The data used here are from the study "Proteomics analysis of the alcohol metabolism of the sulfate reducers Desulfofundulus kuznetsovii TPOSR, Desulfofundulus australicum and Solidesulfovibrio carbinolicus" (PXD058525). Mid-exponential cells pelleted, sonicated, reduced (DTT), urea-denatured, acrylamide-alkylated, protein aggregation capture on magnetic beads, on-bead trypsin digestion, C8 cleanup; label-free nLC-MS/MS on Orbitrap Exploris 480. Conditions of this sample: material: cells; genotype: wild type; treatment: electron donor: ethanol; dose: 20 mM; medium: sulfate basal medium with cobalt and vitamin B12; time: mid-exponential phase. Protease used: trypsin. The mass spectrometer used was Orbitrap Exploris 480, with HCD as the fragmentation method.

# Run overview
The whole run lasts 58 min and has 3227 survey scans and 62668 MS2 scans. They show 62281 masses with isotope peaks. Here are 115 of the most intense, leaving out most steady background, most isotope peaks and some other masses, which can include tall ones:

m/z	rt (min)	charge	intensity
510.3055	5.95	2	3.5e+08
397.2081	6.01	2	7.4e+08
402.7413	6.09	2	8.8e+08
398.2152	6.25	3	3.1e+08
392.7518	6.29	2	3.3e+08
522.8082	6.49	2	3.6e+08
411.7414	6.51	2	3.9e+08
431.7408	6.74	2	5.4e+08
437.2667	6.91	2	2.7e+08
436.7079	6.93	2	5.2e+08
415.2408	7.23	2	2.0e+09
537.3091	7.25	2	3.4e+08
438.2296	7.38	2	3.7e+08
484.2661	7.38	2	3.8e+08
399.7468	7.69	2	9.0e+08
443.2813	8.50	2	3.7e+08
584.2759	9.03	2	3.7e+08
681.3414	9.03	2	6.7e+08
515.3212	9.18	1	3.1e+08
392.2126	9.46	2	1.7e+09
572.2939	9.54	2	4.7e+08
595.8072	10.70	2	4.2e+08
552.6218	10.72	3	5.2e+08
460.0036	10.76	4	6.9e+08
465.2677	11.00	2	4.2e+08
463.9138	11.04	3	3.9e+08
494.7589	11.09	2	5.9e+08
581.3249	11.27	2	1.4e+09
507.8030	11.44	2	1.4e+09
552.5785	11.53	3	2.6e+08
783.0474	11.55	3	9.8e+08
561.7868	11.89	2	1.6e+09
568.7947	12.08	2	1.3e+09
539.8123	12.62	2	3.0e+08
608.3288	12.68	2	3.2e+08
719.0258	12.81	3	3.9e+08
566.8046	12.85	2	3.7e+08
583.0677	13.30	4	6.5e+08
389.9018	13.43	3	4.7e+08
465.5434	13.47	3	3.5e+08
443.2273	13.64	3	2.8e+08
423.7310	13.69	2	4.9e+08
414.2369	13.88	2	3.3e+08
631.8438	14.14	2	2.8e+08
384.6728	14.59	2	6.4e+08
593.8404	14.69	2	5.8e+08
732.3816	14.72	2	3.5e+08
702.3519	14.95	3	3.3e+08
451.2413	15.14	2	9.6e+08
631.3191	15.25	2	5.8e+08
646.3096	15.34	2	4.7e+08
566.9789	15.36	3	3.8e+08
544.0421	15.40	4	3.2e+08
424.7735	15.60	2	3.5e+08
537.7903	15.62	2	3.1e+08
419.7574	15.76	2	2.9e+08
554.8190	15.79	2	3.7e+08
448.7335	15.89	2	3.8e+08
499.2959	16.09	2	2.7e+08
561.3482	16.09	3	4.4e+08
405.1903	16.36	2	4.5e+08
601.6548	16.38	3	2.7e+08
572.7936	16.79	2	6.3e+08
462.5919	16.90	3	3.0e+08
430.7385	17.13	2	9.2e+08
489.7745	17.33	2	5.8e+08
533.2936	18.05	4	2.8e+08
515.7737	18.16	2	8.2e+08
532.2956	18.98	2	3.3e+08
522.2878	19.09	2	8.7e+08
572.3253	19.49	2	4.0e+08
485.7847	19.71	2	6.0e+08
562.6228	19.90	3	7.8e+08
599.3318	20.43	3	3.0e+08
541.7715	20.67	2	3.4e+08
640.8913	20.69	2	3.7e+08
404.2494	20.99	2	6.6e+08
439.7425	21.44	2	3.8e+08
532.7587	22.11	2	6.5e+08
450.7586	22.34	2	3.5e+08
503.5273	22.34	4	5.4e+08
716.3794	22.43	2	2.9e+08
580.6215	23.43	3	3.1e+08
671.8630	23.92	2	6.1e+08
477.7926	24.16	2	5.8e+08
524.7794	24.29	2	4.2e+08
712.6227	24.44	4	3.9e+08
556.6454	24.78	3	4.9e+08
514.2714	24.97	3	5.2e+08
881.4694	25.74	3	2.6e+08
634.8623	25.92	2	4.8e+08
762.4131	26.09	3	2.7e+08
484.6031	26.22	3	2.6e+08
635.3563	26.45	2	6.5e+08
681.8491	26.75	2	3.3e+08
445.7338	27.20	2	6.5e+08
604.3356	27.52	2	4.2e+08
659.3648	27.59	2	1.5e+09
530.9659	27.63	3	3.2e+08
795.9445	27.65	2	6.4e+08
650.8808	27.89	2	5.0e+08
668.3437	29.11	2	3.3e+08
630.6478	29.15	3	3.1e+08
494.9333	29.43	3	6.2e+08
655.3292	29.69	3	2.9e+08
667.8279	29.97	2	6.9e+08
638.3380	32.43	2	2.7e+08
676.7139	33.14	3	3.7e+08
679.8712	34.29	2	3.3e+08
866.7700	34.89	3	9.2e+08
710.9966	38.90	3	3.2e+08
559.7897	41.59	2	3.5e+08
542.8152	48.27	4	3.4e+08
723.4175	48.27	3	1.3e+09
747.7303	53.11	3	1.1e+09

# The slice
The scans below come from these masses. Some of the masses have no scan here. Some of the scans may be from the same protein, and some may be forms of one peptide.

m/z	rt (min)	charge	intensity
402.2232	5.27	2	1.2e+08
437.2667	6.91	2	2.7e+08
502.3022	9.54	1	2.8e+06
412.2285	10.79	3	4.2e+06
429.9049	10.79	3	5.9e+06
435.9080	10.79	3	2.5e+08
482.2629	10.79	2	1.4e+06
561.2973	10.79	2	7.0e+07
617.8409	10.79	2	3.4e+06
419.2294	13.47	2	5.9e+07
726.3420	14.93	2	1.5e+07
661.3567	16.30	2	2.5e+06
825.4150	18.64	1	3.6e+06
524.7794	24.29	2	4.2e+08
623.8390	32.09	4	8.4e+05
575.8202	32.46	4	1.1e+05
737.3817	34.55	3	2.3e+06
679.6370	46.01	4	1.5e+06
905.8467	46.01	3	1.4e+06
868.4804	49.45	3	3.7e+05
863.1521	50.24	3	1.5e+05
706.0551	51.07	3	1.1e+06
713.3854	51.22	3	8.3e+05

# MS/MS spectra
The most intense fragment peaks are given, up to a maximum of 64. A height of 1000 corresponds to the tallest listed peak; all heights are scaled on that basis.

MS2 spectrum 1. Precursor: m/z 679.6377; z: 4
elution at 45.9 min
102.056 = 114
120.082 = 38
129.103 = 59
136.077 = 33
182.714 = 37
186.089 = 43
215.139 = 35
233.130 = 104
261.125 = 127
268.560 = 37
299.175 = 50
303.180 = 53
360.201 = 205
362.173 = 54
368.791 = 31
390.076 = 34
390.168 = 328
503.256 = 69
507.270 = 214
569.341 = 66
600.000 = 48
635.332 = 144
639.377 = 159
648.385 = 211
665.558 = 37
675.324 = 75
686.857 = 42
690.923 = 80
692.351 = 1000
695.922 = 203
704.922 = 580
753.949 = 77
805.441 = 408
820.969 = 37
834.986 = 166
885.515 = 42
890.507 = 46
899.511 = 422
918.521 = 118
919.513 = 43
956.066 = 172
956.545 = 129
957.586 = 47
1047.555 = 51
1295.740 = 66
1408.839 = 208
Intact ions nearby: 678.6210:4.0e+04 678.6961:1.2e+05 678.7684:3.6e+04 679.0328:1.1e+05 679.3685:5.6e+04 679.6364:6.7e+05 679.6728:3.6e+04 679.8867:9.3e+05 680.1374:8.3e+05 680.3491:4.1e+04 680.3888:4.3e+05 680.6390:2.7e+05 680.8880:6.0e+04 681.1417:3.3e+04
Peptide candidates:
#1 KAMIRVPLLDGTLPYEILGQFGAGR, probable, 90%
From: Small ribosomal subunit protein uS5 (rpsE, A0A4P6HNS7, Solidesulfovibrio carbinolicus)
Assigned peaks: 692.35 is y7, 704.92 is b13(2+), 899.51 is b16(2+), 805.44 is y8, 390.17 is int PYE, 507.27 is y5, 648.39 is b12(2+), 1408.84 is b13, 360.20 is y4, 695.92 is b13-H2O(2+), 956.07 is b17(2+), 834.99 is b15(2+), 639.38 is b12-H2O(2+), 635.33 is y6, 261.13 is int PY, 918.52 is y9, 102.06 is imm(E), 233.13 is int PY-CO, 675.32 is y7-NH3, 503.26 is int LPYE, 569.34 is b10(2+), 1295.74 is b12, 303.18 is y3, 1047.56 is y10, 299.18 is int LGQ, 600.00 is b16(3+), 890.51 is b16-H2O(2+), 186.09 is int GQ, 120.08 is imm(F), 215.14 is int TL, 136.08 is imm(Y)

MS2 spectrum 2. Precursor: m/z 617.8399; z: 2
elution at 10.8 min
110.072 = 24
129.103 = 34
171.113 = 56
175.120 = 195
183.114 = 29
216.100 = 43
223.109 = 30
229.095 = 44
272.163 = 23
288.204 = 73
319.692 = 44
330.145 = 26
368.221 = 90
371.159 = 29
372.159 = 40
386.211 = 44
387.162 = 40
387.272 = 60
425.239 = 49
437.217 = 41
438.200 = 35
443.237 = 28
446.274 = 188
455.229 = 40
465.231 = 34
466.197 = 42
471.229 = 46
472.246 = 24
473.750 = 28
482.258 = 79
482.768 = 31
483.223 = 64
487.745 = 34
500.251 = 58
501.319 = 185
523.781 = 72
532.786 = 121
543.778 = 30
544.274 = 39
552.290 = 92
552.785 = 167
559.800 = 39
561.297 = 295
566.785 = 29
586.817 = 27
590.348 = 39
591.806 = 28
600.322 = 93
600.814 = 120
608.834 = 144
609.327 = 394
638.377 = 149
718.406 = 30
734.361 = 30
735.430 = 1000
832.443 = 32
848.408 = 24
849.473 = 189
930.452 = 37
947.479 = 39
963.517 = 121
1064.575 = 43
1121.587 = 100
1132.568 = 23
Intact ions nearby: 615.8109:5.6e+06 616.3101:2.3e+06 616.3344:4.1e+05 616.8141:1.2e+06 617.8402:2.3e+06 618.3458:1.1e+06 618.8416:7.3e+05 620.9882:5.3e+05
Peptide candidates:
#1 IGTNNPHNVLR, confident, 99%
From: Small ribosomal subunit protein uS5 (rpsE, A0A4P6HNS7, Solidesulfovibrio carbinolicus)
Assigned peaks: 735.43 is y6, 609.33 is p-NH3(2+), 561.30 is y10(2+), 175.12 is y1, 849.47 is y7, 501.32 is y4, 552.79 is y10-NH3(2+), 638.38 is y5, 608.83 is p-H2O(2+), 532.79 is y9(2+), 963.52 is y8, 1121.59 is y10, 552.29 is y10-H2O(2+), 368.22 is y6(2+), 482.26 is y8(2+), 288.20 is y2, 523.78 is y9-H2O(2+), 483.22 is b5-NH3, 387.27 is y3, 500.25 is b5, 171.11 is b2, 425.24 is y7(2+), 229.10 is int NN, 319.69 is y5(2+), 1064.58 is y9, 216.10 is int TN, 387.16 is int GTNN, 947.48 is b9, 930.45 is b9-NH3, 465.23 is b9-H2O(2+), 832.44 is y7-NH3, 718.41 is y6-NH3, 734.36 is b7, 473.75 is y8-NH3(2+), 330.15 is int TNN, 110.07 is imm(H), 848.41 is b8, 272.16 is b3

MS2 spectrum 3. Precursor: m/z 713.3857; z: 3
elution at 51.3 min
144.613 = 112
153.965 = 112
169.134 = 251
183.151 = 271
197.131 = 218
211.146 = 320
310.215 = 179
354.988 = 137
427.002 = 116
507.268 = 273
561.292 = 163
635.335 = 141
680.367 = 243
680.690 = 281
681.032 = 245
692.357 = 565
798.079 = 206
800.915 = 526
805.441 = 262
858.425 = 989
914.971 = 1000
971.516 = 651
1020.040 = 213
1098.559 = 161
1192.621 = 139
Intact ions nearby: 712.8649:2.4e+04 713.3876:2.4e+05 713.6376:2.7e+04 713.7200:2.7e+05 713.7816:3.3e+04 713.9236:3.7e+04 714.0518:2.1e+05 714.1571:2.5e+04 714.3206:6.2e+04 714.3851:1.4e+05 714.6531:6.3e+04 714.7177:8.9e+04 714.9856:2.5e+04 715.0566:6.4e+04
Peptide candidates:
#1 VPLLDGTLPYEILGQFGAGR and a sodium ion in place of a proton (+21.982 Da), position not fixed by the fragments, possible, 40%
#2 something else, possible, 60%
From: Small ribosomal subunit protein uS5 (rpsE, A0A4P6HNS7, Solidesulfovibrio carbinolicus), if the peptide is right
Assigned peaks: 914.97 is y17(2+), 858.43 is y16(2+), 971.52 is y18(2+), 692.36 is y7, 800.92 is y15(2+), 211.15 is int PL, 507.27 is y5, 183.15 is int PL-CO, 805.44 is y8, 169.13 is a2, 680.37 is y19(3+), 197.13 is b2, 1020.04 is y19(2+), 310.22 is b3, 635.34 is y6

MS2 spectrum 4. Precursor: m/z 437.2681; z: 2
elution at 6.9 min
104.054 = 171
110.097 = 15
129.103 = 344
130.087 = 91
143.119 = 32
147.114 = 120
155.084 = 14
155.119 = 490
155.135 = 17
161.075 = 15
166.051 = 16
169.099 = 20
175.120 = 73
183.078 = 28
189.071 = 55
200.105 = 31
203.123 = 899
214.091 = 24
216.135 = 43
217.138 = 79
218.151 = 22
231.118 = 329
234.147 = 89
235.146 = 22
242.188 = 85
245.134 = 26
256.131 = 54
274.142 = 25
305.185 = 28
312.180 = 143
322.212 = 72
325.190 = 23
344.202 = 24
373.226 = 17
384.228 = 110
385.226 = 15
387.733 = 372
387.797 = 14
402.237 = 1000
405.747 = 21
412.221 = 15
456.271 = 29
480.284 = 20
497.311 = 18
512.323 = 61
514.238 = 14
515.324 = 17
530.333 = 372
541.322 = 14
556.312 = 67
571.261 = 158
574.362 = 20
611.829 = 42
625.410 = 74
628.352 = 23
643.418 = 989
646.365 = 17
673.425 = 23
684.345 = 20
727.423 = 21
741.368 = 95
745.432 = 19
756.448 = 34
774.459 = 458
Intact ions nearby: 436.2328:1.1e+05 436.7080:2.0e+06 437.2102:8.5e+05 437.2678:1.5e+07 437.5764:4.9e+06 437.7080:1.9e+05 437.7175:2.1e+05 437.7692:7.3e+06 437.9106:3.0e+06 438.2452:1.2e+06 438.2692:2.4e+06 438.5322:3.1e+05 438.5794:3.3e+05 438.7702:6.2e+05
Peptide candidates:
#1 VMLKPASK, confident, 99%
From: Small ribosomal subunit protein uS5 (rpsE, A0A4P6HNS7, Solidesulfovibrio carbinolicus)
Assigned peaks: 402.24 is y4, 643.42 is y6, 203.12 is a2, 774.46 is y7, 387.73 is y7(2+), 530.33 is y5, 129.10 is y1-H2O, 231.12 is b2, 104.05 is imm(M), 147.11 is y1, 384.23 is y4-H2O, 130.09 is y1-NH3, 234.15 is y2, 242.19 is int LK, 217.14 is int ML-CO, 625.41 is y6-H2O, 322.21 is y6(2+), 512.32 is y5-H2O, 256.13 is int PAS, 216.14 is y2-H2O, 756.45 is y7-H2O, 305.19 is y3, 245.13 is int ML, 344.20 is b3, 727.42 is b7, 169.10 is int PA, 373.23 is int MLK
Probably mixed in: MGIGSDHR, 2+, precursor 436.71. Ions: 175.12 is y1, 189.07 is b2, 312.18 is y2, 514.24 is y4, 571.26 is y5, 684.35 is y6, 741.37 is y7

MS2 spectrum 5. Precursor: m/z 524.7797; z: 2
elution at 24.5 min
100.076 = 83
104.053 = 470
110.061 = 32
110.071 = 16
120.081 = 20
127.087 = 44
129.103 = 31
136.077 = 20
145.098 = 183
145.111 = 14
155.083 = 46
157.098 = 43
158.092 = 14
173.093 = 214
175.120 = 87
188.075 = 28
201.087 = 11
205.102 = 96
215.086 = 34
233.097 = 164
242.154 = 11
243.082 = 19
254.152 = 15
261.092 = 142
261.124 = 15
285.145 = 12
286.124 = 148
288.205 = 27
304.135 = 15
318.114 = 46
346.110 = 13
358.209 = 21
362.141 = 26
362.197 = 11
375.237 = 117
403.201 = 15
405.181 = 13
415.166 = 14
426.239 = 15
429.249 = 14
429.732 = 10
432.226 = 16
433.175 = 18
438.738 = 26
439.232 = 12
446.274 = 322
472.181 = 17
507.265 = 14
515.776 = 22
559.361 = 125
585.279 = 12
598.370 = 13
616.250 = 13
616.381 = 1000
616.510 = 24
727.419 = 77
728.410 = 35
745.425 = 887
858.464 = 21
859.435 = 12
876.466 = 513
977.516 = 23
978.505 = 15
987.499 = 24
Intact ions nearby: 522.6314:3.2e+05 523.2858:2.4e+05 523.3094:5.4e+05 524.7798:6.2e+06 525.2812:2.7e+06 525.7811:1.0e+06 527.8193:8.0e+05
Peptide candidates:
#1 ATMEGLASLR, confident, 99%
From: Small ribosomal subunit protein uS5 (rpsE, A0A4P6HNS7, Solidesulfovibrio carbinolicus)
Assigned peaks: 616.38 is y6, 745.43 is y7, 876.47 is y8, 104.05 is imm(M), 446.27 is y4, 173.09 is b2, 145.10 is a2, 233.10 is int TM, 286.12 is b3-H2O, 261.09 is int ME, 559.36 is y5, 375.24 is y3, 205.10 is int TM-CO, 175.12 is y1, 727.42 is y7-H2O, 155.08 is b2-H2O, 318.11 is int MEG, 215.09 is int TM-H2O, 288.21 is y2, 438.74 is y8(2+), 362.14 is int TME, 977.52 is y9, 515.78 is p-H2O(2+), 358.21 is y3-NH3, 243.08 is int ME-H2O, 433.18 is b4, 304.14 is b3, 415.17 is b4-H2O, 429.25 is y4-NH3, 158.09 is y1-NH3, 405.18 is a4, 598.37 is y6-H2O, 859.44 is y8-NH3, 585.28 is b6-H2O, 429.73 is y8-H2O(2+)

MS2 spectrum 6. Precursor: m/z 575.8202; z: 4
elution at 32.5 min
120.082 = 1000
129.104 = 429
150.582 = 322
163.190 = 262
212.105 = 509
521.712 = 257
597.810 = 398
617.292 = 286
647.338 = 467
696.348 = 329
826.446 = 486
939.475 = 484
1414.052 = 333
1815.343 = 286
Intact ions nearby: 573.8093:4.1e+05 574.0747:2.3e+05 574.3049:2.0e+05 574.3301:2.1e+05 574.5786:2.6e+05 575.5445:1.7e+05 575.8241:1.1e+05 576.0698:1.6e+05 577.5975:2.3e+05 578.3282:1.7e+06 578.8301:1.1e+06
Peptide candidates:
#1 RFSFSALVVVGDGKGSVGYGLGK, possible, 60%
#2 something else, possible, 40%
From: Small ribosomal subunit protein uS5 (rpsE, A0A4P6HNS7, Solidesulfovibrio carbinolicus), if the peptide is right
Assigned peaks: 120.08 is imm(F), 647.34 is y14(2+), 129.10 is y1-H2O, 597.81 is y13(2+), 696.35 is b6

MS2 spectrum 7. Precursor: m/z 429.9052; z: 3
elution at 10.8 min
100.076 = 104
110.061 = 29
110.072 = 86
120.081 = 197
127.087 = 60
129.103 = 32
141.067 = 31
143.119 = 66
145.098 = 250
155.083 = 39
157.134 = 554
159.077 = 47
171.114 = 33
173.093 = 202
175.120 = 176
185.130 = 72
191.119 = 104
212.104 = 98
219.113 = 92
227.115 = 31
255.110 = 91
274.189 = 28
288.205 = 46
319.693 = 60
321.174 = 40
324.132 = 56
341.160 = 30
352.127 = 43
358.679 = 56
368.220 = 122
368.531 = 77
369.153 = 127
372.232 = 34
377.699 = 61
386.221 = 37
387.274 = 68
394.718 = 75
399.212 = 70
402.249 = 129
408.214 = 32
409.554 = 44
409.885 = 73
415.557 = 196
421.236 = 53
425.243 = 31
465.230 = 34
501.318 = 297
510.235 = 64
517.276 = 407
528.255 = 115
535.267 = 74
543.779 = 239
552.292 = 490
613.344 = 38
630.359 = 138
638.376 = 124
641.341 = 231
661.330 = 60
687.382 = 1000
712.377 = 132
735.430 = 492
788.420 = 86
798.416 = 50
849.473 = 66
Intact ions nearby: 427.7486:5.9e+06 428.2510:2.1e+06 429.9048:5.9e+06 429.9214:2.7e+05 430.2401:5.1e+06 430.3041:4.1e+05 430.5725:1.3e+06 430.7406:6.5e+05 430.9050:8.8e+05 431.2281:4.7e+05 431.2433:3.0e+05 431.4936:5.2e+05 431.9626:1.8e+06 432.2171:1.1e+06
Compared with scan 2, the neutral mass is about 53.03 Da heavier. The two peak together, so the shorter may have broken off the longer in the ion source. The peaks in common include scan 2's y3, y4, y5, y5(2+), y6, y6(2+), y7 and y7(2+).
Peptide candidates:
#1 AIGT[-18.0106]NNPHNVLR, probable, 85%
#2 something else, unlikely, 15%
From: Small ribosomal subunit protein uS5 (rpsE, A0A4P6HNS7, Solidesulfovibrio carbinolicus)
Assigned peaks: 157.13 is a2, 735.43 is y6, 552.29 is y10(2+), 501.32 is y4, 543.78 is y10-NH3(2+), 175.12 is y1, 369.15 is int GT[-18.0106]NN, 638.38 is y5, 368.22 is y6(2+), 255.11 is int GT[-18.0106]N, 110.07 is imm(H), 368.53 is y10(3+), 535.27 is b6-H2O, 185.13 is b2, 387.27 is y3, 849.47 is y7, 319.69 is y5(2+), 288.21 is y2, 425.24 is y7(2+)

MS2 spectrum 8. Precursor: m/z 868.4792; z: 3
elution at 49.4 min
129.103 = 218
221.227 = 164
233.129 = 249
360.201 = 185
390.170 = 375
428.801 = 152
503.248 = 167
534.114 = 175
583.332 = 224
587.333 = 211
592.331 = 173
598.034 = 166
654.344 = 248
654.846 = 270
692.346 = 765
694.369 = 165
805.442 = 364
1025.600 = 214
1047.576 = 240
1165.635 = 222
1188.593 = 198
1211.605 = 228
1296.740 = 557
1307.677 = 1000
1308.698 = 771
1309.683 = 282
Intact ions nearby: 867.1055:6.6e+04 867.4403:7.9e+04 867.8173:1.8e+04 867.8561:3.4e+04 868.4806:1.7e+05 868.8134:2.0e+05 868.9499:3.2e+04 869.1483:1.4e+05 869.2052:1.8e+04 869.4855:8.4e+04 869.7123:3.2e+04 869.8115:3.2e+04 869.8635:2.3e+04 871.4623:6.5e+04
Relative to scan 1, the neutral mass is about 112.11 Da lighter. Shared peaks include that scan's y4, y7, y8 and y10. Moved by the same mass, divided by the ion's charge: that scan's b12(2+) to 592.33 (b11(2+) here), b13 to 1296.74 (b12 here).
Peptide candidates:
#1 AM[+15.9949]IRVPLLDGTLPYEILGQFGAGR, probable, 90%
From: Small ribosomal subunit protein uS5 (rpsE, A0A4P6HNS7, Solidesulfovibrio carbinolicus)
Assigned peaks: 1307.68 is y12, 692.35 is y7, 1296.74 is b12, 390.17 is int PYE, 805.44 is y8, 654.85 is y12(2+) isotope, 654.34 is y12(2+), 1047.58 is y10, 583.33 is b11-H2O(2+), 1165.64 is b11-H2O, 1025.60 is b9, 587.33 is b5, 360.20 is y4, 592.33 is b11(2+)

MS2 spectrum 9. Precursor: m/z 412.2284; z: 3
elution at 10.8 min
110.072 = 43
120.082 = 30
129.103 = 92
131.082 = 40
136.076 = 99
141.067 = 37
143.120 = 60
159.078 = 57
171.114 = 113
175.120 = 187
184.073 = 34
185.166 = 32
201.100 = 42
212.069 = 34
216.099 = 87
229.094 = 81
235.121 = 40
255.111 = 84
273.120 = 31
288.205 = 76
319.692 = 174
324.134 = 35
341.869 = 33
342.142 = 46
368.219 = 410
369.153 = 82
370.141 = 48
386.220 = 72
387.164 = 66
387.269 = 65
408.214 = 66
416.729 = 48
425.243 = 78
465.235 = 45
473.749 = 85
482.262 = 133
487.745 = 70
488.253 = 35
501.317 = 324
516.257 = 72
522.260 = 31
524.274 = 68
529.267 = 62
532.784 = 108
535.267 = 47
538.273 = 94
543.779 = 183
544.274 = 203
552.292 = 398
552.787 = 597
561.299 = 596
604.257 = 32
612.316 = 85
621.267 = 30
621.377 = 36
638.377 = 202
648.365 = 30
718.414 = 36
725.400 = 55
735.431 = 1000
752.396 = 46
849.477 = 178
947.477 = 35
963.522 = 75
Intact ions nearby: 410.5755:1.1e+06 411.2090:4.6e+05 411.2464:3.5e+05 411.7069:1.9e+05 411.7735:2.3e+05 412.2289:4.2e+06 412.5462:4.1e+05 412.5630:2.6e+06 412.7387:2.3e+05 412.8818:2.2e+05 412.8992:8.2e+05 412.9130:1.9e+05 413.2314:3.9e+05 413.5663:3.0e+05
Same neutral mass as scan 2, at another charge and at about the same time. Shared peaks include scan 2's y6, y6(2+), y7, y7(2+), y8, y8(2+), y9(2+) and y10(2+).
Peptide candidates:
#1 IGTNNPHNVLR, confident, 99%
From: Small ribosomal subunit protein uS5 (rpsE, A0A4P6HNS7, Solidesulfovibrio carbinolicus)
Assigned peaks: 735.43 is y6, 552.79 is y10-NH3(2+), 561.30 is y10(2+), 368.22 is y6(2+), 552.29 is y10-H2O(2+), 501.32 is y4, 638.38 is y5, 175.12 is y1, 849.48 is y7, 319.69 is y5(2+), 482.26 is y8(2+), 171.11 is b2, 532.78 is y9(2+), 216.10 is int TN, 473.75 is y8-NH3(2+), 255.11 is int GTN-H2O, 229.09 is int NN, 425.24 is y7(2+), 288.21 is y2, 963.52 is y8, 524.27 is y9-NH3(2+), 387.16 is int GTNN, 387.27 is y3, 143.12 is a2, 159.08 is int GT, 416.73 is y7-NH3(2+), 465.24 is b9-H2O(2+), 110.07 is imm(H), 201.10 is int NN-CO, 131.08 is int GT-CO, 235.12 is int PH, 141.07 is int GT-H2O, 947.48 is b9, 273.12 is int GTN

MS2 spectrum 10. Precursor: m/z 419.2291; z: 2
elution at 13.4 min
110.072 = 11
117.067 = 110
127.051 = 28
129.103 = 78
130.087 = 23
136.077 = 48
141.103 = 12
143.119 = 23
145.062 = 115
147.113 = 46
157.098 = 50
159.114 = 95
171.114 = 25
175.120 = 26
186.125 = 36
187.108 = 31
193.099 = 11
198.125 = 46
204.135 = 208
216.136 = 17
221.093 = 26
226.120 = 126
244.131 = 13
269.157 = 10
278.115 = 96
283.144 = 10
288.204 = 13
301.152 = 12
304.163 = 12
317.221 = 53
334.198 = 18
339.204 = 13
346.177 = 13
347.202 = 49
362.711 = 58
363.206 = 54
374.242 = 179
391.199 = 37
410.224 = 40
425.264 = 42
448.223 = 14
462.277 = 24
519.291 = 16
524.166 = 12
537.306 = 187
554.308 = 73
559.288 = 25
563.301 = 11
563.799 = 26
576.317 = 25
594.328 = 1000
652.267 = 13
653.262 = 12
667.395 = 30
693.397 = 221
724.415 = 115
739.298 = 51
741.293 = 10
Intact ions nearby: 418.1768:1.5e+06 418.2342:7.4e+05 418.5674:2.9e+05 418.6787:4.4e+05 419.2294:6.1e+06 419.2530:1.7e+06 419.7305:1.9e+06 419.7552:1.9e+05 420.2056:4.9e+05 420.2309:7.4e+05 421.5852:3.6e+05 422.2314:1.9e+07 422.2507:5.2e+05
Peptide candidates:
#1 GSVGYGLGK, confident, 99%
From: Small ribosomal subunit protein uS5 (rpsE, A0A4P6HNS7, Solidesulfovibrio carbinolicus)
Assigned peaks: 594.33 is y6, 693.40 is y7, 204.14 is y2, 537.31 is y5, 374.24 is y4, 226.12 is b3-H2O, 145.06 is b2, 117.07 is a2, 278.12 is int GYG, 129.10 is y1-H2O, 317.22 is y3, 157.10 is int VG, 347.20 is y7(2+), 136.08 is imm(Y), 147.11 is y1, 410.22 is p-H2O(2+), 391.20 is int GYGL, 186.13 is y2-H2O, 187.11 is y2-NH3, 127.05 is b2-H2O, 221.09 is int GY, 171.11 is int GL, 130.09 is y1-NH3, 143.12 is int GL-CO, 216.14 is a3, 244.13 is b3, 301.15 is b4, 193.10 is int GY-CO, 283.14 is b4-H2O, 269.16 is y5(2+)

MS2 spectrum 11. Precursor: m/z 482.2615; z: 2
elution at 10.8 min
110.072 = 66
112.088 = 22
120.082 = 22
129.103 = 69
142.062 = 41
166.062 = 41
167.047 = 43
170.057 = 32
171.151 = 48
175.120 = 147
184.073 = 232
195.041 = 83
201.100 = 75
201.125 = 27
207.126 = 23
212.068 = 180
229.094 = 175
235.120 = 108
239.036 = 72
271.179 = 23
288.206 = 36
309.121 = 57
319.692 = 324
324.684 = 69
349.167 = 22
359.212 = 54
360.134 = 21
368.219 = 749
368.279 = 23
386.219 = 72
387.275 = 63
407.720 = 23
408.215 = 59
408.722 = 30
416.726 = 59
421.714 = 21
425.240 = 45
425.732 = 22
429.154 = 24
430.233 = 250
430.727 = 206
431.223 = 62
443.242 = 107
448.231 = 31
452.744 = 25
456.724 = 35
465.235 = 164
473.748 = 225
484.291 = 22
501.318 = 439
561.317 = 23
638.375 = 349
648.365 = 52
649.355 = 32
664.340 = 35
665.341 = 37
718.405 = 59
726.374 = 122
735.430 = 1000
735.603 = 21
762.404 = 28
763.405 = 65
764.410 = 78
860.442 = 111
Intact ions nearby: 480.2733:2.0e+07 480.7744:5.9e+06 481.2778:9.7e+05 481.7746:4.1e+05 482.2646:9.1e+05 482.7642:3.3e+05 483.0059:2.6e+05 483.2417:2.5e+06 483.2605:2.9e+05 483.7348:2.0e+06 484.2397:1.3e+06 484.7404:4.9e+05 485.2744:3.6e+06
Against scan 9, this peptide measures about 271.15 Da lighter. The two peak together, so the shorter may have broken off the longer in the ion source. Recurring here: that scan's y2, y3, y4, y5, y5(2+), y6, y6(2+) and y7(2+).
Peptide candidates:
#1 NNPHNVLR, confident, 99%
From: Small ribosomal subunit protein uS5 (rpsE, A0A4P6HNS7, Solidesulfovibrio carbinolicus)
Assigned peaks: 735.43 is y6, 368.22 is y6(2+), 501.32 is y4, 638.38 is y5, 319.69 is y5(2+), 473.75 is p-NH3(2+), 212.07 is b2-NH3, 229.09 is b2, 175.12 is y1, 235.12 is int PH, 201.10 is a2, 110.07 is imm(H), 387.28 is y3, 416.73 is y7-NH3(2+), 718.41 is y6-NH3, 309.12 is b3-NH3, 425.24 is y7(2+), 288.21 is y2, 448.23 is int PHNV, 207.13 is int PH-CO, 561.32 is int PHNVL, 271.18 is y2-NH3, 484.29 is y4-NH3, 112.09 is imm(R-NH3), 349.17 is int NPH

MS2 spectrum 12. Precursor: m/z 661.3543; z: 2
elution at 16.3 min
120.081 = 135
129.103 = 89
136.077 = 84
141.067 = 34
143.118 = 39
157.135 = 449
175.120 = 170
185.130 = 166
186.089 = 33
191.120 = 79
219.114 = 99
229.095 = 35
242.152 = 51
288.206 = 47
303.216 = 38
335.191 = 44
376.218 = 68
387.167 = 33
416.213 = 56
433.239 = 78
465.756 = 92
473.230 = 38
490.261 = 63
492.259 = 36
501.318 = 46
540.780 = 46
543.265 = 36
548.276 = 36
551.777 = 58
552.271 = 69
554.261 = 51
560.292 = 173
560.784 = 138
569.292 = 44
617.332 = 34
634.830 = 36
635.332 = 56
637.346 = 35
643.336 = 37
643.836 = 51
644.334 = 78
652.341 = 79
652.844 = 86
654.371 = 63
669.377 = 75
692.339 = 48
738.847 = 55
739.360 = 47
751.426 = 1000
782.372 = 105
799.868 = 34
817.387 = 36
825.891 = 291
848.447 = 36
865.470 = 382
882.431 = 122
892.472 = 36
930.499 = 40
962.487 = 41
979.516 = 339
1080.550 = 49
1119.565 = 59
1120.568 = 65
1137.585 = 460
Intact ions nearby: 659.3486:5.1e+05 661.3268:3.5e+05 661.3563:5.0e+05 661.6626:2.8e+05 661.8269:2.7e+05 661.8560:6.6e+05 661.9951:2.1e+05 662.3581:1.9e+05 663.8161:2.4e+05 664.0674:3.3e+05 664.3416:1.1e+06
Relative to scan 7, this peptide measures about 34.00 Da heavier. Shared peaks include scan 7's b2, y1, y2 and y4. Shifted by that mass, divided by the ion's charge: scan 7's y10(2+) to 569.29.
Peptide candidates:
#1 AIGTNNPH[+15.9949]NVLR, likely, 75%
#2 something else, unlikely, 25%
From: Small ribosomal subunit protein uS5 (rpsE, A0A4P6HNS7, Solidesulfovibrio carbinolicus), if the peptide is right
Assigned peaks: 751.43 is y6, 1137.59 is y10, 157.14 is a2, 865.47 is y7, 979.52 is y8, 560.29 is y10-H2O(2+), 175.12 is y1, 185.13 is b2, 560.78 is y10-NH3(2+), 652.84 is p-NH3(2+), 433.24 is y7(2+), 376.22 is y6(2+), 1120.57 is y10-NH3, 654.37 is y5, 490.26 is y8(2+), 1119.57 is y10-H2O, 554.26 is b6-NH3, 242.15 is b3, 288.21 is y2, 501.32 is y4, 540.78 is y9(2+), 569.29 is y10(2+), 962.49 is y8-NH3, 848.45 is y7-NH3, 229.10 is int NN, 637.35 is y5-NH3, 387.17 is int GTNN

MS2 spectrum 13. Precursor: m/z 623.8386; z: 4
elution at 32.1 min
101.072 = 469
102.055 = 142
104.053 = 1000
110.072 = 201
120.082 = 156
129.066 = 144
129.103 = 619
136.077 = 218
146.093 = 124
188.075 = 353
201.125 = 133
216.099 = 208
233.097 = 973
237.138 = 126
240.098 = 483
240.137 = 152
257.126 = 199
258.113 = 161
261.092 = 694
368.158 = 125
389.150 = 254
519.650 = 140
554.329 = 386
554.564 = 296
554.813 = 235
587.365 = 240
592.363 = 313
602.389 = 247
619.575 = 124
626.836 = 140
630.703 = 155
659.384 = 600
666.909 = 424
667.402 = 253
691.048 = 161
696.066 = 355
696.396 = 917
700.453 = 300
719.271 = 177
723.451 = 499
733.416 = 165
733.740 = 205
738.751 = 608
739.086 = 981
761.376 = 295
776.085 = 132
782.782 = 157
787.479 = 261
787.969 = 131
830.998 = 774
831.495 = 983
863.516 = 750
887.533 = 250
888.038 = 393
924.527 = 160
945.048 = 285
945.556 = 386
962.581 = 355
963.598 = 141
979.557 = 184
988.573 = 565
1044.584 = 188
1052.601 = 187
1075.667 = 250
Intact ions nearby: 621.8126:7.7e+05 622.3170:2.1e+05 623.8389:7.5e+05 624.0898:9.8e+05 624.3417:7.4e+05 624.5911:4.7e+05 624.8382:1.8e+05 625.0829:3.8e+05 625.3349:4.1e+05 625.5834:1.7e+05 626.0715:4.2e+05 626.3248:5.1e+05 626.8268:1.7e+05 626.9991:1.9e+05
Peptide candidates:
#1 MEQQSDLSQIEKIVYLNRVAK, confident, 99%
From: Small ribosomal subunit protein uS5 (rpsE, A0A4P6HNS7, Solidesulfovibrio carbinolicus)
Assigned peaks: 104.05 is imm(M), 831.50 is y14(2+) isotope, 233.10 is a2, 831.00 is y14(2+), 863.52 is y7, 261.09 is b2, 129.10 is y1-H2O, 659.38 is y17(3+), 988.57 is y17(2+), 723.45 is y12(2+), 240.10 is int EQ-H2O, 101.07 is imm(Q), 666.91 is y11(2+), 888.04 is y15(2+) isotope, 945.56 is y8-NH3, 554.33 is y14(3+), 962.58 is y8, 700.45 is y6, 945.05 is y16(2+), 787.48 is y13(2+), 389.15 is b3, 887.53 is y15(2+), 1075.67 is y9, 602.39 is y10(2+), 587.37 is y5, 136.08 is imm(Y), 216.10 is int QS, 257.13 is int QQ, 1052.60 is y18(2+), 979.56 is y17-H2O(2+), 719.27 is b6, 258.11 is int EQ, 102.06 is imm(E), 201.13 is y2-NH3, 619.58 is p-NH3(4+)

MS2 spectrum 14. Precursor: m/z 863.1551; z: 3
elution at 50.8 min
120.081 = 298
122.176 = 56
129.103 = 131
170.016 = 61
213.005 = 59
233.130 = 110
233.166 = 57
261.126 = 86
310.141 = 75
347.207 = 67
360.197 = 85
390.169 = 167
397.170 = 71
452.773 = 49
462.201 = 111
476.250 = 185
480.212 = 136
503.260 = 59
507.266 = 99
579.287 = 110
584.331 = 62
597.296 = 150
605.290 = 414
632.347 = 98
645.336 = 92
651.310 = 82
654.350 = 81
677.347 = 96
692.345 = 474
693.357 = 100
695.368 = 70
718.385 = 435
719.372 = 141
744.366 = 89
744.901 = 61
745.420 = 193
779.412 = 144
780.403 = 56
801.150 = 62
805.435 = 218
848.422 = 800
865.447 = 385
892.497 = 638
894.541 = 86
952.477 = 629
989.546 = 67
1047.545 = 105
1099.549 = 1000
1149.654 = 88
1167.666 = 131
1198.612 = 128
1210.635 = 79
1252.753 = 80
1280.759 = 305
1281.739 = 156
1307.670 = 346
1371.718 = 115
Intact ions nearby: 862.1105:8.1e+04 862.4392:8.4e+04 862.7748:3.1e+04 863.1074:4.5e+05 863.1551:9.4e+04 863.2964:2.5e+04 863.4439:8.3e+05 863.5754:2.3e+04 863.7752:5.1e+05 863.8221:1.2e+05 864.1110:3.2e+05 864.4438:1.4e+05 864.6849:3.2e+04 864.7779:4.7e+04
Compared with scan 8, the neutral mass is about 15.97 Da lighter. Recurring here: scan 8's y4, y7, y8, y12 and y12(2+). Shifted by that mass, divided by the ion's charge: that scan's b11(2+) to 584.33, b12 to 1280.76.
Peptide candidates:
#1 AMIRVPLLDGTLPYEILGQFGAGR, probable, 90%
From: Small ribosomal subunit protein uS5 (rpsE, A0A4P6HNS7, Solidesulfovibrio carbinolicus)
Assigned peaks: 692.35 is y7, 1307.67 is y12, 1280.76 is b12, 120.08 is imm(F), 805.44 is y8, 597.30 is y11-NH3(2+), 1167.67 is b11, 1047.55 is y10, 507.27 is y5, 645.34 is y12-H2O(2+), 1149.65 is b11-H2O, 360.20 is y4, 654.35 is y12(2+), 1210.64 is y11, 584.33 is b11(2+)
Probably mixed in: IKGFADLFPPDSTVFSFIEETAR, 3+, precursor 863.11. Ions: 605.29 is y5, 745.42 is b7, 865.45 is y7, 892.50 is b8, 952.48 is y8, 989.55 is b9, 1099.55 is y9, 1198.61 is y10

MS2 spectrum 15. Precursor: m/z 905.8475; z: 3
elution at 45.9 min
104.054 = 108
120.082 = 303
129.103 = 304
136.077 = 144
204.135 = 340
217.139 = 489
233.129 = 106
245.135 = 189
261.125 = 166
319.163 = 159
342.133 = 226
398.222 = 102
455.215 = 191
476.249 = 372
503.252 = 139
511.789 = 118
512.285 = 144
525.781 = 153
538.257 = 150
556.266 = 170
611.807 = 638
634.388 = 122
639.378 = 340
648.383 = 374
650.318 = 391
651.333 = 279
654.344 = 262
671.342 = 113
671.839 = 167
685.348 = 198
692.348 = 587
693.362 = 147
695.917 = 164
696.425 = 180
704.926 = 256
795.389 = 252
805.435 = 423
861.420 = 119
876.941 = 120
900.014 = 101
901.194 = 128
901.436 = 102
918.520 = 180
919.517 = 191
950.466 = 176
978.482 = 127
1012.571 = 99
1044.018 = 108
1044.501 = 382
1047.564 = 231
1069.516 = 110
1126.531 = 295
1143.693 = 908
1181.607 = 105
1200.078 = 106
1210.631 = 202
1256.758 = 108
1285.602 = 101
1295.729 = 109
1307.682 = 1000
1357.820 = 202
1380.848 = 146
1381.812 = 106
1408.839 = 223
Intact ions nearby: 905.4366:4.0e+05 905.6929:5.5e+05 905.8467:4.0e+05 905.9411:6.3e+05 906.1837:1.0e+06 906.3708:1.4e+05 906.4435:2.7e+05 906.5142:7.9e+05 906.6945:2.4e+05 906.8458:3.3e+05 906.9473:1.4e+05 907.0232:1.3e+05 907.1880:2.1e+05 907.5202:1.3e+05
The same neutral mass as scan 1, in a different charge state and at about the same time. Recurring here: scan 1's b12(2+), b13, b13(2+), y7, y8, y9 and y10.
Peptide candidates:
#1 KAMIRVPLLDGTLPYEILGQFGAGR, probable, 90%
From: Small ribosomal subunit protein uS5 (rpsE, A0A4P6HNS7, Solidesulfovibrio carbinolicus)
Assigned peaks: 1307.68 is y12, 692.35 is y7, 805.44 is y8, 648.38 is b12(2+), 639.38 is b12-H2O(2+), 120.08 is imm(F), 654.34 is y12(2+), 704.93 is b13(2+), 1047.56 is y10, 1408.84 is b13, 1210.63 is y11, 919.52 is y9 isotope, 918.52 is y9, 696.43 is b13-H2O(2+) isotope, 695.92 is b13-H2O(2+), 1380.85 is a13, 136.08 is imm(Y), 503.25 is int LPYE, 104.05 is imm(M)

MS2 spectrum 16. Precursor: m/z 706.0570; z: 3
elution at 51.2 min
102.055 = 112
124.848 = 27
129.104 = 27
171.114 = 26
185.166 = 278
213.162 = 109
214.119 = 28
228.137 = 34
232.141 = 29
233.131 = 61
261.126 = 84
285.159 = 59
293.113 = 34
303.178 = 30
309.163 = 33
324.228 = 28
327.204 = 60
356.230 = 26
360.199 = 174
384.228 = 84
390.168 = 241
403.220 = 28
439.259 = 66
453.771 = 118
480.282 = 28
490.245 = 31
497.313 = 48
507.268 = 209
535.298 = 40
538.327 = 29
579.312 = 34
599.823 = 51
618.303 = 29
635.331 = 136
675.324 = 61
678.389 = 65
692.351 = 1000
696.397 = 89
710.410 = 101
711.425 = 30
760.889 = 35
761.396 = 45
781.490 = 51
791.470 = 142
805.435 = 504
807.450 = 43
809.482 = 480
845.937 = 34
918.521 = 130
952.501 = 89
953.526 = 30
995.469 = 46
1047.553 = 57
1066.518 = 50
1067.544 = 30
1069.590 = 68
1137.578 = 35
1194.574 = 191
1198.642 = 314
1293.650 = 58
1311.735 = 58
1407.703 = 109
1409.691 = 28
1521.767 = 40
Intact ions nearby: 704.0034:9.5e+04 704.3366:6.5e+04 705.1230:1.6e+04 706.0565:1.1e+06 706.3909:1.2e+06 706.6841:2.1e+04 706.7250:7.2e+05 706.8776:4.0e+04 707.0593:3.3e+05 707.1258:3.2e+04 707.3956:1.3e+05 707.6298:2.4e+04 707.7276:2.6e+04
Compared with scan 14, the neutral mass is about 471.29 Da lighter. Recurring here: that scan's y4, y5, y7, y8 and y10. Shifted by that mass: that scan's b12 to 809.48 (b8 here).
Peptide candidates:
#1 VPLLDGTLPYEILGQFGAGR, probable, 95%
From: Small ribosomal subunit protein uS5 (rpsE, A0A4P6HNS7, Solidesulfovibrio carbinolicus)
Assigned peaks: 692.35 is y7, 805.44 is y8, 809.48 is b8, 1198.64 is b11, 390.17 is int PYE, 507.27 is y5, 360.20 is y4, 791.47 is b8-H2O, 635.33 is y6, 918.52 is y9, 102.06 is imm(E), 696.40 is b7, 261.13 is int PY, 1069.59 is b10, 439.26 is int PLLD, 678.39 is b7-H2O, 233.13 is int PY-CO, 675.32 is y7-NH3, 1311.74 is b12, 1047.55 is y10, 781.49 is a8, 293.11 is int YE, 490.25 is y5-NH3, 303.18 is y3, 538.33 is b5, 618.30 is y6-NH3, 232.14 is y2, 324.23 is int PLL, 403.22 is y8(2+), 171.11 is int LG
Probably mixed in: IVGGVAVINVGAATETEMKEK, 3+, precursor 706.05. Ions: 213.16 is b2, 327.20 is b4, 497.31 is b6, 995.47 is y8, 1066.52 is y9, 1194.57 is y11, 1293.65 is y12

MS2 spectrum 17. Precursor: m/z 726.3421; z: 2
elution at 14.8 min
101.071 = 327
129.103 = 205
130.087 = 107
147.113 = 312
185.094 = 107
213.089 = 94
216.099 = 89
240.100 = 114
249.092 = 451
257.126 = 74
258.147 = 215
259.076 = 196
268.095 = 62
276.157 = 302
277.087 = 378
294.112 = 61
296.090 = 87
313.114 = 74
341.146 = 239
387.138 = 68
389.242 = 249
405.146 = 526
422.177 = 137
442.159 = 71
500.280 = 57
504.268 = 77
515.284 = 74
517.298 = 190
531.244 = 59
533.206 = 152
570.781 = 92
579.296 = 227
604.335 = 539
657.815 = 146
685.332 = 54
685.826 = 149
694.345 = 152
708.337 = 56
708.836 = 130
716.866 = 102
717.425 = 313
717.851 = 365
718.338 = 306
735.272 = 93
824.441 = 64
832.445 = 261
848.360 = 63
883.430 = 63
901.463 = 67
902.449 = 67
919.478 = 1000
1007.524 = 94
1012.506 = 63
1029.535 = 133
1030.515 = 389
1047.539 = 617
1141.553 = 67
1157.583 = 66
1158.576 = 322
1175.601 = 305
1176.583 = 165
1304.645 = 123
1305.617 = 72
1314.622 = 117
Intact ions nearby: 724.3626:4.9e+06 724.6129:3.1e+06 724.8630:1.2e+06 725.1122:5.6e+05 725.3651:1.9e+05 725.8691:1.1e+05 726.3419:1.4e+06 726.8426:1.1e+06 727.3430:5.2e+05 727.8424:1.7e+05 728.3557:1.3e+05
Peptide candidates:
#1 M[+15.9949]EQQSDLSQIEK, confident, 99%
From: Small ribosomal subunit protein uS5 (rpsE, A0A4P6HNS7, Solidesulfovibrio carbinolicus)
Assigned peaks: 919.48 is y8, 1047.54 is y9, 604.34 is y5, 405.15 is b3, 249.09 is a2, 1030.52 is y9-NH3, 277.09 is b2, 101.07 is imm(Q), 1158.58 is y10-NH3, 717.43 is y6, 147.11 is y1, 1175.60 is y10, 276.16 is y2, 832.45 is y7, 389.24 is y3, 341.15 is b3-CH4SO, 579.30 is y10-H2O(2+), 258.15 is y2-H2O, 129.10 is y1-H2O, 259.08 is b2-H2O, 517.30 is y4, 533.21 is b4, 694.35 is p-CH4SO(2+), 1029.54 is y9-H2O, 1304.65 is y11, 130.09 is y1-NH3, 213.09 is b2-CH4SO, 735.27 is b6, 216.10 is int QS, 257.13 is int QQ, 387.14 is b3-H2O, 902.45 is y8-NH3, 901.46 is y8-H2O, 1157.58 is y10-H2O, 848.36 is b7, 500.28 is y4-NH3

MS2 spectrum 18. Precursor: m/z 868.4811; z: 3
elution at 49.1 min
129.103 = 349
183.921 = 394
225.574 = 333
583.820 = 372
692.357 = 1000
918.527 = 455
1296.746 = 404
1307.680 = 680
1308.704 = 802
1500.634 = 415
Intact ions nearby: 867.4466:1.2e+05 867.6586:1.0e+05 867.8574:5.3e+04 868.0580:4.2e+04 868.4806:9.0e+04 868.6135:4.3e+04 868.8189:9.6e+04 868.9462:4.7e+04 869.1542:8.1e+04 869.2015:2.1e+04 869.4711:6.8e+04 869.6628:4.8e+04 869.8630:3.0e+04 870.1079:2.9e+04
Same precursor as scan 8 and at about the same time. The peaks in common include that scan's b12, y7 and y12.
Peptide candidates:
#1 AM[+15.9949]IRVPLLDGTLPYEILGQFGAGR, possible, 60%
#2 something else, possible, 40%
From: Small ribosomal subunit protein uS5 (rpsE, A0A4P6HNS7, Solidesulfovibrio carbinolicus), if the peptide is right
Assigned peaks: 692.36 is y7, 1307.68 is y12, 918.53 is y9, 1296.75 is b12, 583.82 is b11-NH3(2+)

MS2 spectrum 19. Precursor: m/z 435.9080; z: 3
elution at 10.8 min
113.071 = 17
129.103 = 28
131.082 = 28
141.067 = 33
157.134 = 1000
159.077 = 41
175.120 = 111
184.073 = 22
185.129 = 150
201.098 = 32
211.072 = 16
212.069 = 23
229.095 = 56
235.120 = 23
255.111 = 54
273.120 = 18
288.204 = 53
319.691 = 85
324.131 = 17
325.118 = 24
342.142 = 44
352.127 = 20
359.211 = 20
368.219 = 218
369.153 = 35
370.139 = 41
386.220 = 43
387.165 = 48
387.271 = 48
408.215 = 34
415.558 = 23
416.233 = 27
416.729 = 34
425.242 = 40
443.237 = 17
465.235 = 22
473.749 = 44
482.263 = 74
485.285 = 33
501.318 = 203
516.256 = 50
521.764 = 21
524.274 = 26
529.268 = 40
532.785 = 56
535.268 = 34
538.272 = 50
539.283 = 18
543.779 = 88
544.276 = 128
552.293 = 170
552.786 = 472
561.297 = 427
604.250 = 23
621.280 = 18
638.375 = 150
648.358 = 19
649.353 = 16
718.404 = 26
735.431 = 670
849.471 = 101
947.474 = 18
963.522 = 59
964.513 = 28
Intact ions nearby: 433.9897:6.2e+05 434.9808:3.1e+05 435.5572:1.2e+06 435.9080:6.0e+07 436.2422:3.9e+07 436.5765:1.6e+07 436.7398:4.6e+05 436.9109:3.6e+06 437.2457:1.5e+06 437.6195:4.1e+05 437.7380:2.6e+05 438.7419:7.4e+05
Against scan 7, the neutral mass is about 18.01 Da heavier. The peaks in common include that scan's y3, y4, y5, y5(2+), y6, y6(2+), y7 and y7(2+). Moved by the same mass, divided by the ion's charge: that scan's y10(2+) to 561.30.
Peptide candidates:
#1 AIGTNNPHNVLR, confident, 99%
From: Small ribosomal subunit protein uS5 (rpsE, A0A4P6HNS7, Solidesulfovibrio carbinolicus)
Assigned peaks: 157.13 is a2, 735.43 is y6, 552.79 is y10-NH3(2+), 561.30 is y10(2+), 368.22 is y6(2+), 501.32 is y4, 552.29 is y10-H2O(2+), 185.13 is b2, 638.38 is y5, 175.12 is y1, 849.47 is y7, 319.69 is y5(2+), 482.26 is y8(2+), 963.52 is y8, 229.10 is int NN, 532.79 is y9(2+), 255.11 is int GTN-H2O, 288.20 is y2, 387.27 is y3, 387.17 is int GTNN, 473.75 is y8-NH3(2+), 159.08 is int GT, 425.24 is y7(2+), 416.73 is y7-NH3(2+), 141.07 is int GT-H2O, 201.10 is int NN-CO, 131.08 is int GT-CO, 718.40 is y6-NH3, 524.27 is y9-NH3(2+), 235.12 is int PH, 273.12 is int GTN

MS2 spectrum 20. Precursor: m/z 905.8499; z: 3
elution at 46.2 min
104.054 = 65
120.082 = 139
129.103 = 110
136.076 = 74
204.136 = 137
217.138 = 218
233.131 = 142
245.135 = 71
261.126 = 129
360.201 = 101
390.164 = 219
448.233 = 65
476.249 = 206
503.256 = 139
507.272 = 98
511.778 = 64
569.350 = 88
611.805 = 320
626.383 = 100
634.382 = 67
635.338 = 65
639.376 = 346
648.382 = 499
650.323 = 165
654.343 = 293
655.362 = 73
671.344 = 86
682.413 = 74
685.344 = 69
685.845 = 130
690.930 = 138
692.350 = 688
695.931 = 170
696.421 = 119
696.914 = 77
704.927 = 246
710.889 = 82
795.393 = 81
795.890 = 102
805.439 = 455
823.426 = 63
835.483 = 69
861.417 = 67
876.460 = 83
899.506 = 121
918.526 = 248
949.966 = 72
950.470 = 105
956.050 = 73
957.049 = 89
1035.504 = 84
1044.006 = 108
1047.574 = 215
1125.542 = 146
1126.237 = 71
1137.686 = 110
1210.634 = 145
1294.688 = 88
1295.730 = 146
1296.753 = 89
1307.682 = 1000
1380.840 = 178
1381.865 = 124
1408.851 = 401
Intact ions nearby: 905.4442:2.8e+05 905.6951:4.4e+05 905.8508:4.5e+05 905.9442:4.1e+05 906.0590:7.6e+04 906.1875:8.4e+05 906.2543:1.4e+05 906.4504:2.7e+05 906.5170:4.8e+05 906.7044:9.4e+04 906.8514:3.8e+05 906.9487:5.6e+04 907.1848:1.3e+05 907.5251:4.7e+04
The same neutral mass as scan 1, at another charge and at about the same time. Shared peaks include scan 1's b17(2+), y4, y5, y6, y7, y8, y9 and y10.
Peptide candidates:
#1 KAMIRVPLLDGTLPYEILGQFGAGR, probable, 90%
From: Small ribosomal subunit protein uS5 (rpsE, A0A4P6HNS7, Solidesulfovibrio carbinolicus)
Assigned peaks: 1307.68 is y12, 692.35 is y7, 648.38 is b12(2+), 805.44 is y8, 1408.85 is b13, 639.38 is b12-H2O(2+), 654.34 is y12(2+), 918.53 is y9, 704.93 is b13(2+), 217.14 is int MI-CO, 1047.57 is y10, 695.93 is b13-H2O(2+), 1210.63 is y11, 233.13 is int PY-CO, 120.08 is imm(F), 503.26 is int LPYE, 261.13 is int PY, 899.51 is b16(2+), 696.42 is b13-NH3(2+), 1137.69 is b10, 360.20 is y4, 507.27 is y5, 569.35 is b10(2+), 710.89 is y13(2+), 682.41 is b6-NH3, 136.08 is imm(Y), 956.05 is b17(2+), 245.14 is int MI, 104.05 is imm(M), 635.34 is y6

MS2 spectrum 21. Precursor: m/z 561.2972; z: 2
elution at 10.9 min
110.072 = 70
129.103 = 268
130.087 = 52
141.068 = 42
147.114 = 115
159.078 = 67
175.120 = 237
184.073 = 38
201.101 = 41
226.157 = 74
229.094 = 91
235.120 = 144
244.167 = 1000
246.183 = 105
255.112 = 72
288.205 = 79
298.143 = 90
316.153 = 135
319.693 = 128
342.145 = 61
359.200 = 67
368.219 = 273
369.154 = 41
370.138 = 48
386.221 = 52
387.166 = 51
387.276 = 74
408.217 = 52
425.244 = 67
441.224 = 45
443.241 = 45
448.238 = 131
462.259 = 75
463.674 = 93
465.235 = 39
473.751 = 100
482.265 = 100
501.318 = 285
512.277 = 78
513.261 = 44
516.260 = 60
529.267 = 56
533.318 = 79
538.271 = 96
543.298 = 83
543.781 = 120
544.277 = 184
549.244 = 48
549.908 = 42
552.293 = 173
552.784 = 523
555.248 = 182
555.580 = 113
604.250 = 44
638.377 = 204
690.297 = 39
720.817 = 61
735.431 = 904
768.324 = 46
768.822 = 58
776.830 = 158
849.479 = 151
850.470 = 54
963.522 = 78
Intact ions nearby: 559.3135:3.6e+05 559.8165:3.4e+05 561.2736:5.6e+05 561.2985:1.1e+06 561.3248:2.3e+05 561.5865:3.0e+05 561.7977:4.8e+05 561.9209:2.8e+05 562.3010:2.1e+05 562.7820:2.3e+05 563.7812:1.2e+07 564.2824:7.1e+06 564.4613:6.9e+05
Compared with scan 9, this peptide measures about 113.08 Da lighter. The two peak together, so the shorter may have broken off the longer in the ion source. Shared peaks include that scan's y5, y5(2+), y6, y6(2+), y7, y7(2+), y8 and y8(2+).
Peptide candidates:
#1 GTNNPHNVLR, confident, 99%
From: Small ribosomal subunit protein uS5 (rpsE, A0A4P6HNS7, Solidesulfovibrio carbinolicus)
Assigned peaks: 735.43 is y6, 552.78 is p-NH3(2+), 501.32 is y4, 368.22 is y6(2+), 175.12 is y1, 638.38 is y5, 552.29 is p-H2O(2+), 849.48 is y7, 235.12 is int PH, 448.24 is int PHNV, 319.69 is y5(2+), 473.75 is y8-NH3(2+), 482.27 is y8(2+), 229.09 is int NN, 288.21 is y2, 963.52 is y8, 387.28 is y3, 255.11 is b3-H2O, 110.07 is imm(H), 425.24 is y7(2+), 159.08 is b2, 387.17 is b4, 370.14 is b4-NH3, 604.25 is b6-NH3, 141.07 is b2-H2O, 369.15 is b4-H2O, 201.10 is int NN-CO, 465.24 is b9-H2O(2+)

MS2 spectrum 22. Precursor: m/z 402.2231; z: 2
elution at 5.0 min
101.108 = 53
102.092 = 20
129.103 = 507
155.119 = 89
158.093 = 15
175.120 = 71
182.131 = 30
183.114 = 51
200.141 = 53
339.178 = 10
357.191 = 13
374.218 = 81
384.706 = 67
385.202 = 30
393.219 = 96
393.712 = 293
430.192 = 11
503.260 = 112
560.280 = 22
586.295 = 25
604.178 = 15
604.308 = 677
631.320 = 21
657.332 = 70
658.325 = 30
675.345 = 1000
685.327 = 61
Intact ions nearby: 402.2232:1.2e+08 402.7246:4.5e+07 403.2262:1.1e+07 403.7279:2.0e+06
Peptide candidates:
#1 KATEQAR, confident, 99%
From: Small ribosomal subunit protein uS5 (rpsE, A0A4P6HNS7, Solidesulfovibrio carbinolicus)
Assigned peaks: 675.35 is y6, 604.31 is y5, 393.71 is p-NH3(2+), 503.26 is y4, 393.22 is p-H2O(2+), 374.22 is y3, 175.12 is y1, 657.33 is y6-H2O, 200.14 is b2, 101.11 is a1, 183.11 is b2-NH3, 658.33 is y6-NH3, 182.13 is b2-H2O, 586.30 is y5-H2O, 158.09 is y1-NH3, 357.19 is y3-NH3, 430.19 is int ATEQ

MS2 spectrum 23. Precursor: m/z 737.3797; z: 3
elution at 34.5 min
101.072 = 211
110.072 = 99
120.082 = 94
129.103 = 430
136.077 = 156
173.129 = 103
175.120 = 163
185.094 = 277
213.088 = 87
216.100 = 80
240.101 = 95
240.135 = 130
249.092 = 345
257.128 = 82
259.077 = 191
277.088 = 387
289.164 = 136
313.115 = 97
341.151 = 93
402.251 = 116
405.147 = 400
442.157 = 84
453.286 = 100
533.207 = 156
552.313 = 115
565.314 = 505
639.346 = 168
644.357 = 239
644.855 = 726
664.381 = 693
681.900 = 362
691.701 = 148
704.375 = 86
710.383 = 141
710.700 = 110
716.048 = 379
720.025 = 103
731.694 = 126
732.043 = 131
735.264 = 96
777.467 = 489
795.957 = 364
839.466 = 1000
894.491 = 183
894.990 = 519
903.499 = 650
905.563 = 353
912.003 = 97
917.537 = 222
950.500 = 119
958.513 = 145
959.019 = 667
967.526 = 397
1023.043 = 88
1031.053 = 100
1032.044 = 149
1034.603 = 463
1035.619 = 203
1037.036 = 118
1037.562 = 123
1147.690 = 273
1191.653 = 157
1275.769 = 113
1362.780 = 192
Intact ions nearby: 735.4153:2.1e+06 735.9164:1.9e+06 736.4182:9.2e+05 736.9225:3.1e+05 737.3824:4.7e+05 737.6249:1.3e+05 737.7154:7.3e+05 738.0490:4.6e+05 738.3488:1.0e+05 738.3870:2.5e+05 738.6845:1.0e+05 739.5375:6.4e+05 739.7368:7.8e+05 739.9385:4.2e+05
Relative to scan 17, this peptide measures about 758.45 Da heavier. Recurring here: scan 17's b2, b3, b4 and b6. Moved by the same mass: scan 17's y1 to 905.56 (y7 here), y2 to 1034.60 (y8 here), y3 to 1147.69 (y9 here), y5 to 1362.78 (y11 here).
Peptide candidates:
#1 M[+15.9949]EQQSDLSQIEKIVYLNR, confident, 99%
From: Small ribosomal subunit protein uS5 (rpsE, A0A4P6HNS7, Solidesulfovibrio carbinolicus)
Assigned peaks: 839.47 is y14(2+), 664.38 is y5, 959.02 is y16-NH3(2+), 903.50 is y15(2+), 894.99 is y15-NH3(2+), 565.31 is y4, 777.47 is y6, 1034.60 is y8, 405.15 is b3, 967.53 is y16(2+), 277.09 is b2, 716.05 is p-CH4SO(3+), 795.96 is y13(2+), 681.90 is y11(2+), 905.56 is y7, 249.09 is a2, 1147.69 is y9, 101.07 is imm(Q), 1362.78 is y11, 259.08 is b2-H2O, 894.49 is y15-H2O(2+), 175.12 is y1, 533.21 is b4, 136.08 is imm(Y), 1032.04 is y17(2+), 958.51 is y16-H2O(2+), 289.16 is y2, 402.25 is y3, 453.29 is y7(2+), 735.26 is b6, 341.15 is b3-CH4SO, 1023.04 is y17-H2O(2+), 213.09 is b2-CH4SO, 257.13 is int QQ, 216.10 is int QS

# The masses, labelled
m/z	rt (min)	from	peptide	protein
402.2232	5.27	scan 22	KATEQAR	rpsE
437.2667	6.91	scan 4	VMLKPASK	rpsE
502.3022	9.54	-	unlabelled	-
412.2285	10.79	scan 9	IGTNNPHNVLR	rpsE
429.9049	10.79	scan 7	AIGT[-18.0106]NNPHNVLR	rpsE
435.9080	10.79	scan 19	AIGTNNPHNVLR	rpsE
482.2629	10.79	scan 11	NNPHNVLR	rpsE
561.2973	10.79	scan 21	GTNNPHNVLR	rpsE
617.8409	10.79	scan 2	IGTNNPHNVLR	rpsE
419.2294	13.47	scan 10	GSVGYGLGK	rpsE
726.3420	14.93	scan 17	M[+15.9949]EQQSDLSQIEK	rpsE
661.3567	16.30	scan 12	AIGTNNPH[+15.9949]NVLR (uncertain)	rpsE, if the peptide is right
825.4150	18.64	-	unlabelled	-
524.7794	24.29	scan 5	ATMEGLASLR	rpsE
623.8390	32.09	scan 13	MEQQSDLSQIEKIVYLNRVAK	rpsE
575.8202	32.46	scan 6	RFSFSALVVVGDGKGSVGYGLGK (uncertain)	rpsE, if the peptide is right
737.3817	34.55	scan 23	M[+15.9949]EQQSDLSQIEKIVYLNR	rpsE
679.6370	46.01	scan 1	KAMIRVPLLDGTLPYEILGQFGAGR	rpsE
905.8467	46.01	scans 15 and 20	KAMIRVPLLDGTLPYEILGQFGAGR	rpsE
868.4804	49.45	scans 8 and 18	AM[+15.9949]IRVPLLDGTLPYEILGQFGAGR	rpsE
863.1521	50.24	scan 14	AMIRVPLLDGTLPYEILGQFGAGR	rpsE
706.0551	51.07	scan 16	VPLLDGTLPYEILGQFGAGR	rpsE
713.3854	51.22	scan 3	VPLLDGTLPYEILGQFGAGR with a sodium ion in place of a proton (+21.982 Da) (unlocalised) (only a guess)	rpsE, if the peptide is right

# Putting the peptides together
- Scans 1, 2, 4, 5, 7, 8, 9, 10, 11, 13, 14, 15, 16, 17, 19, 20, 21, 22 and 23: 14 peptides of Small ribosomal subunit protein uS5 (rpsE, A0A4P6HNS7, Solidesulfovibrio carbinolicus). These scans cover residues 1-21, 42-50, 60-99 and 125-146 of its 164 residues. Scans 3, 6, 12 and 18 may belong here too.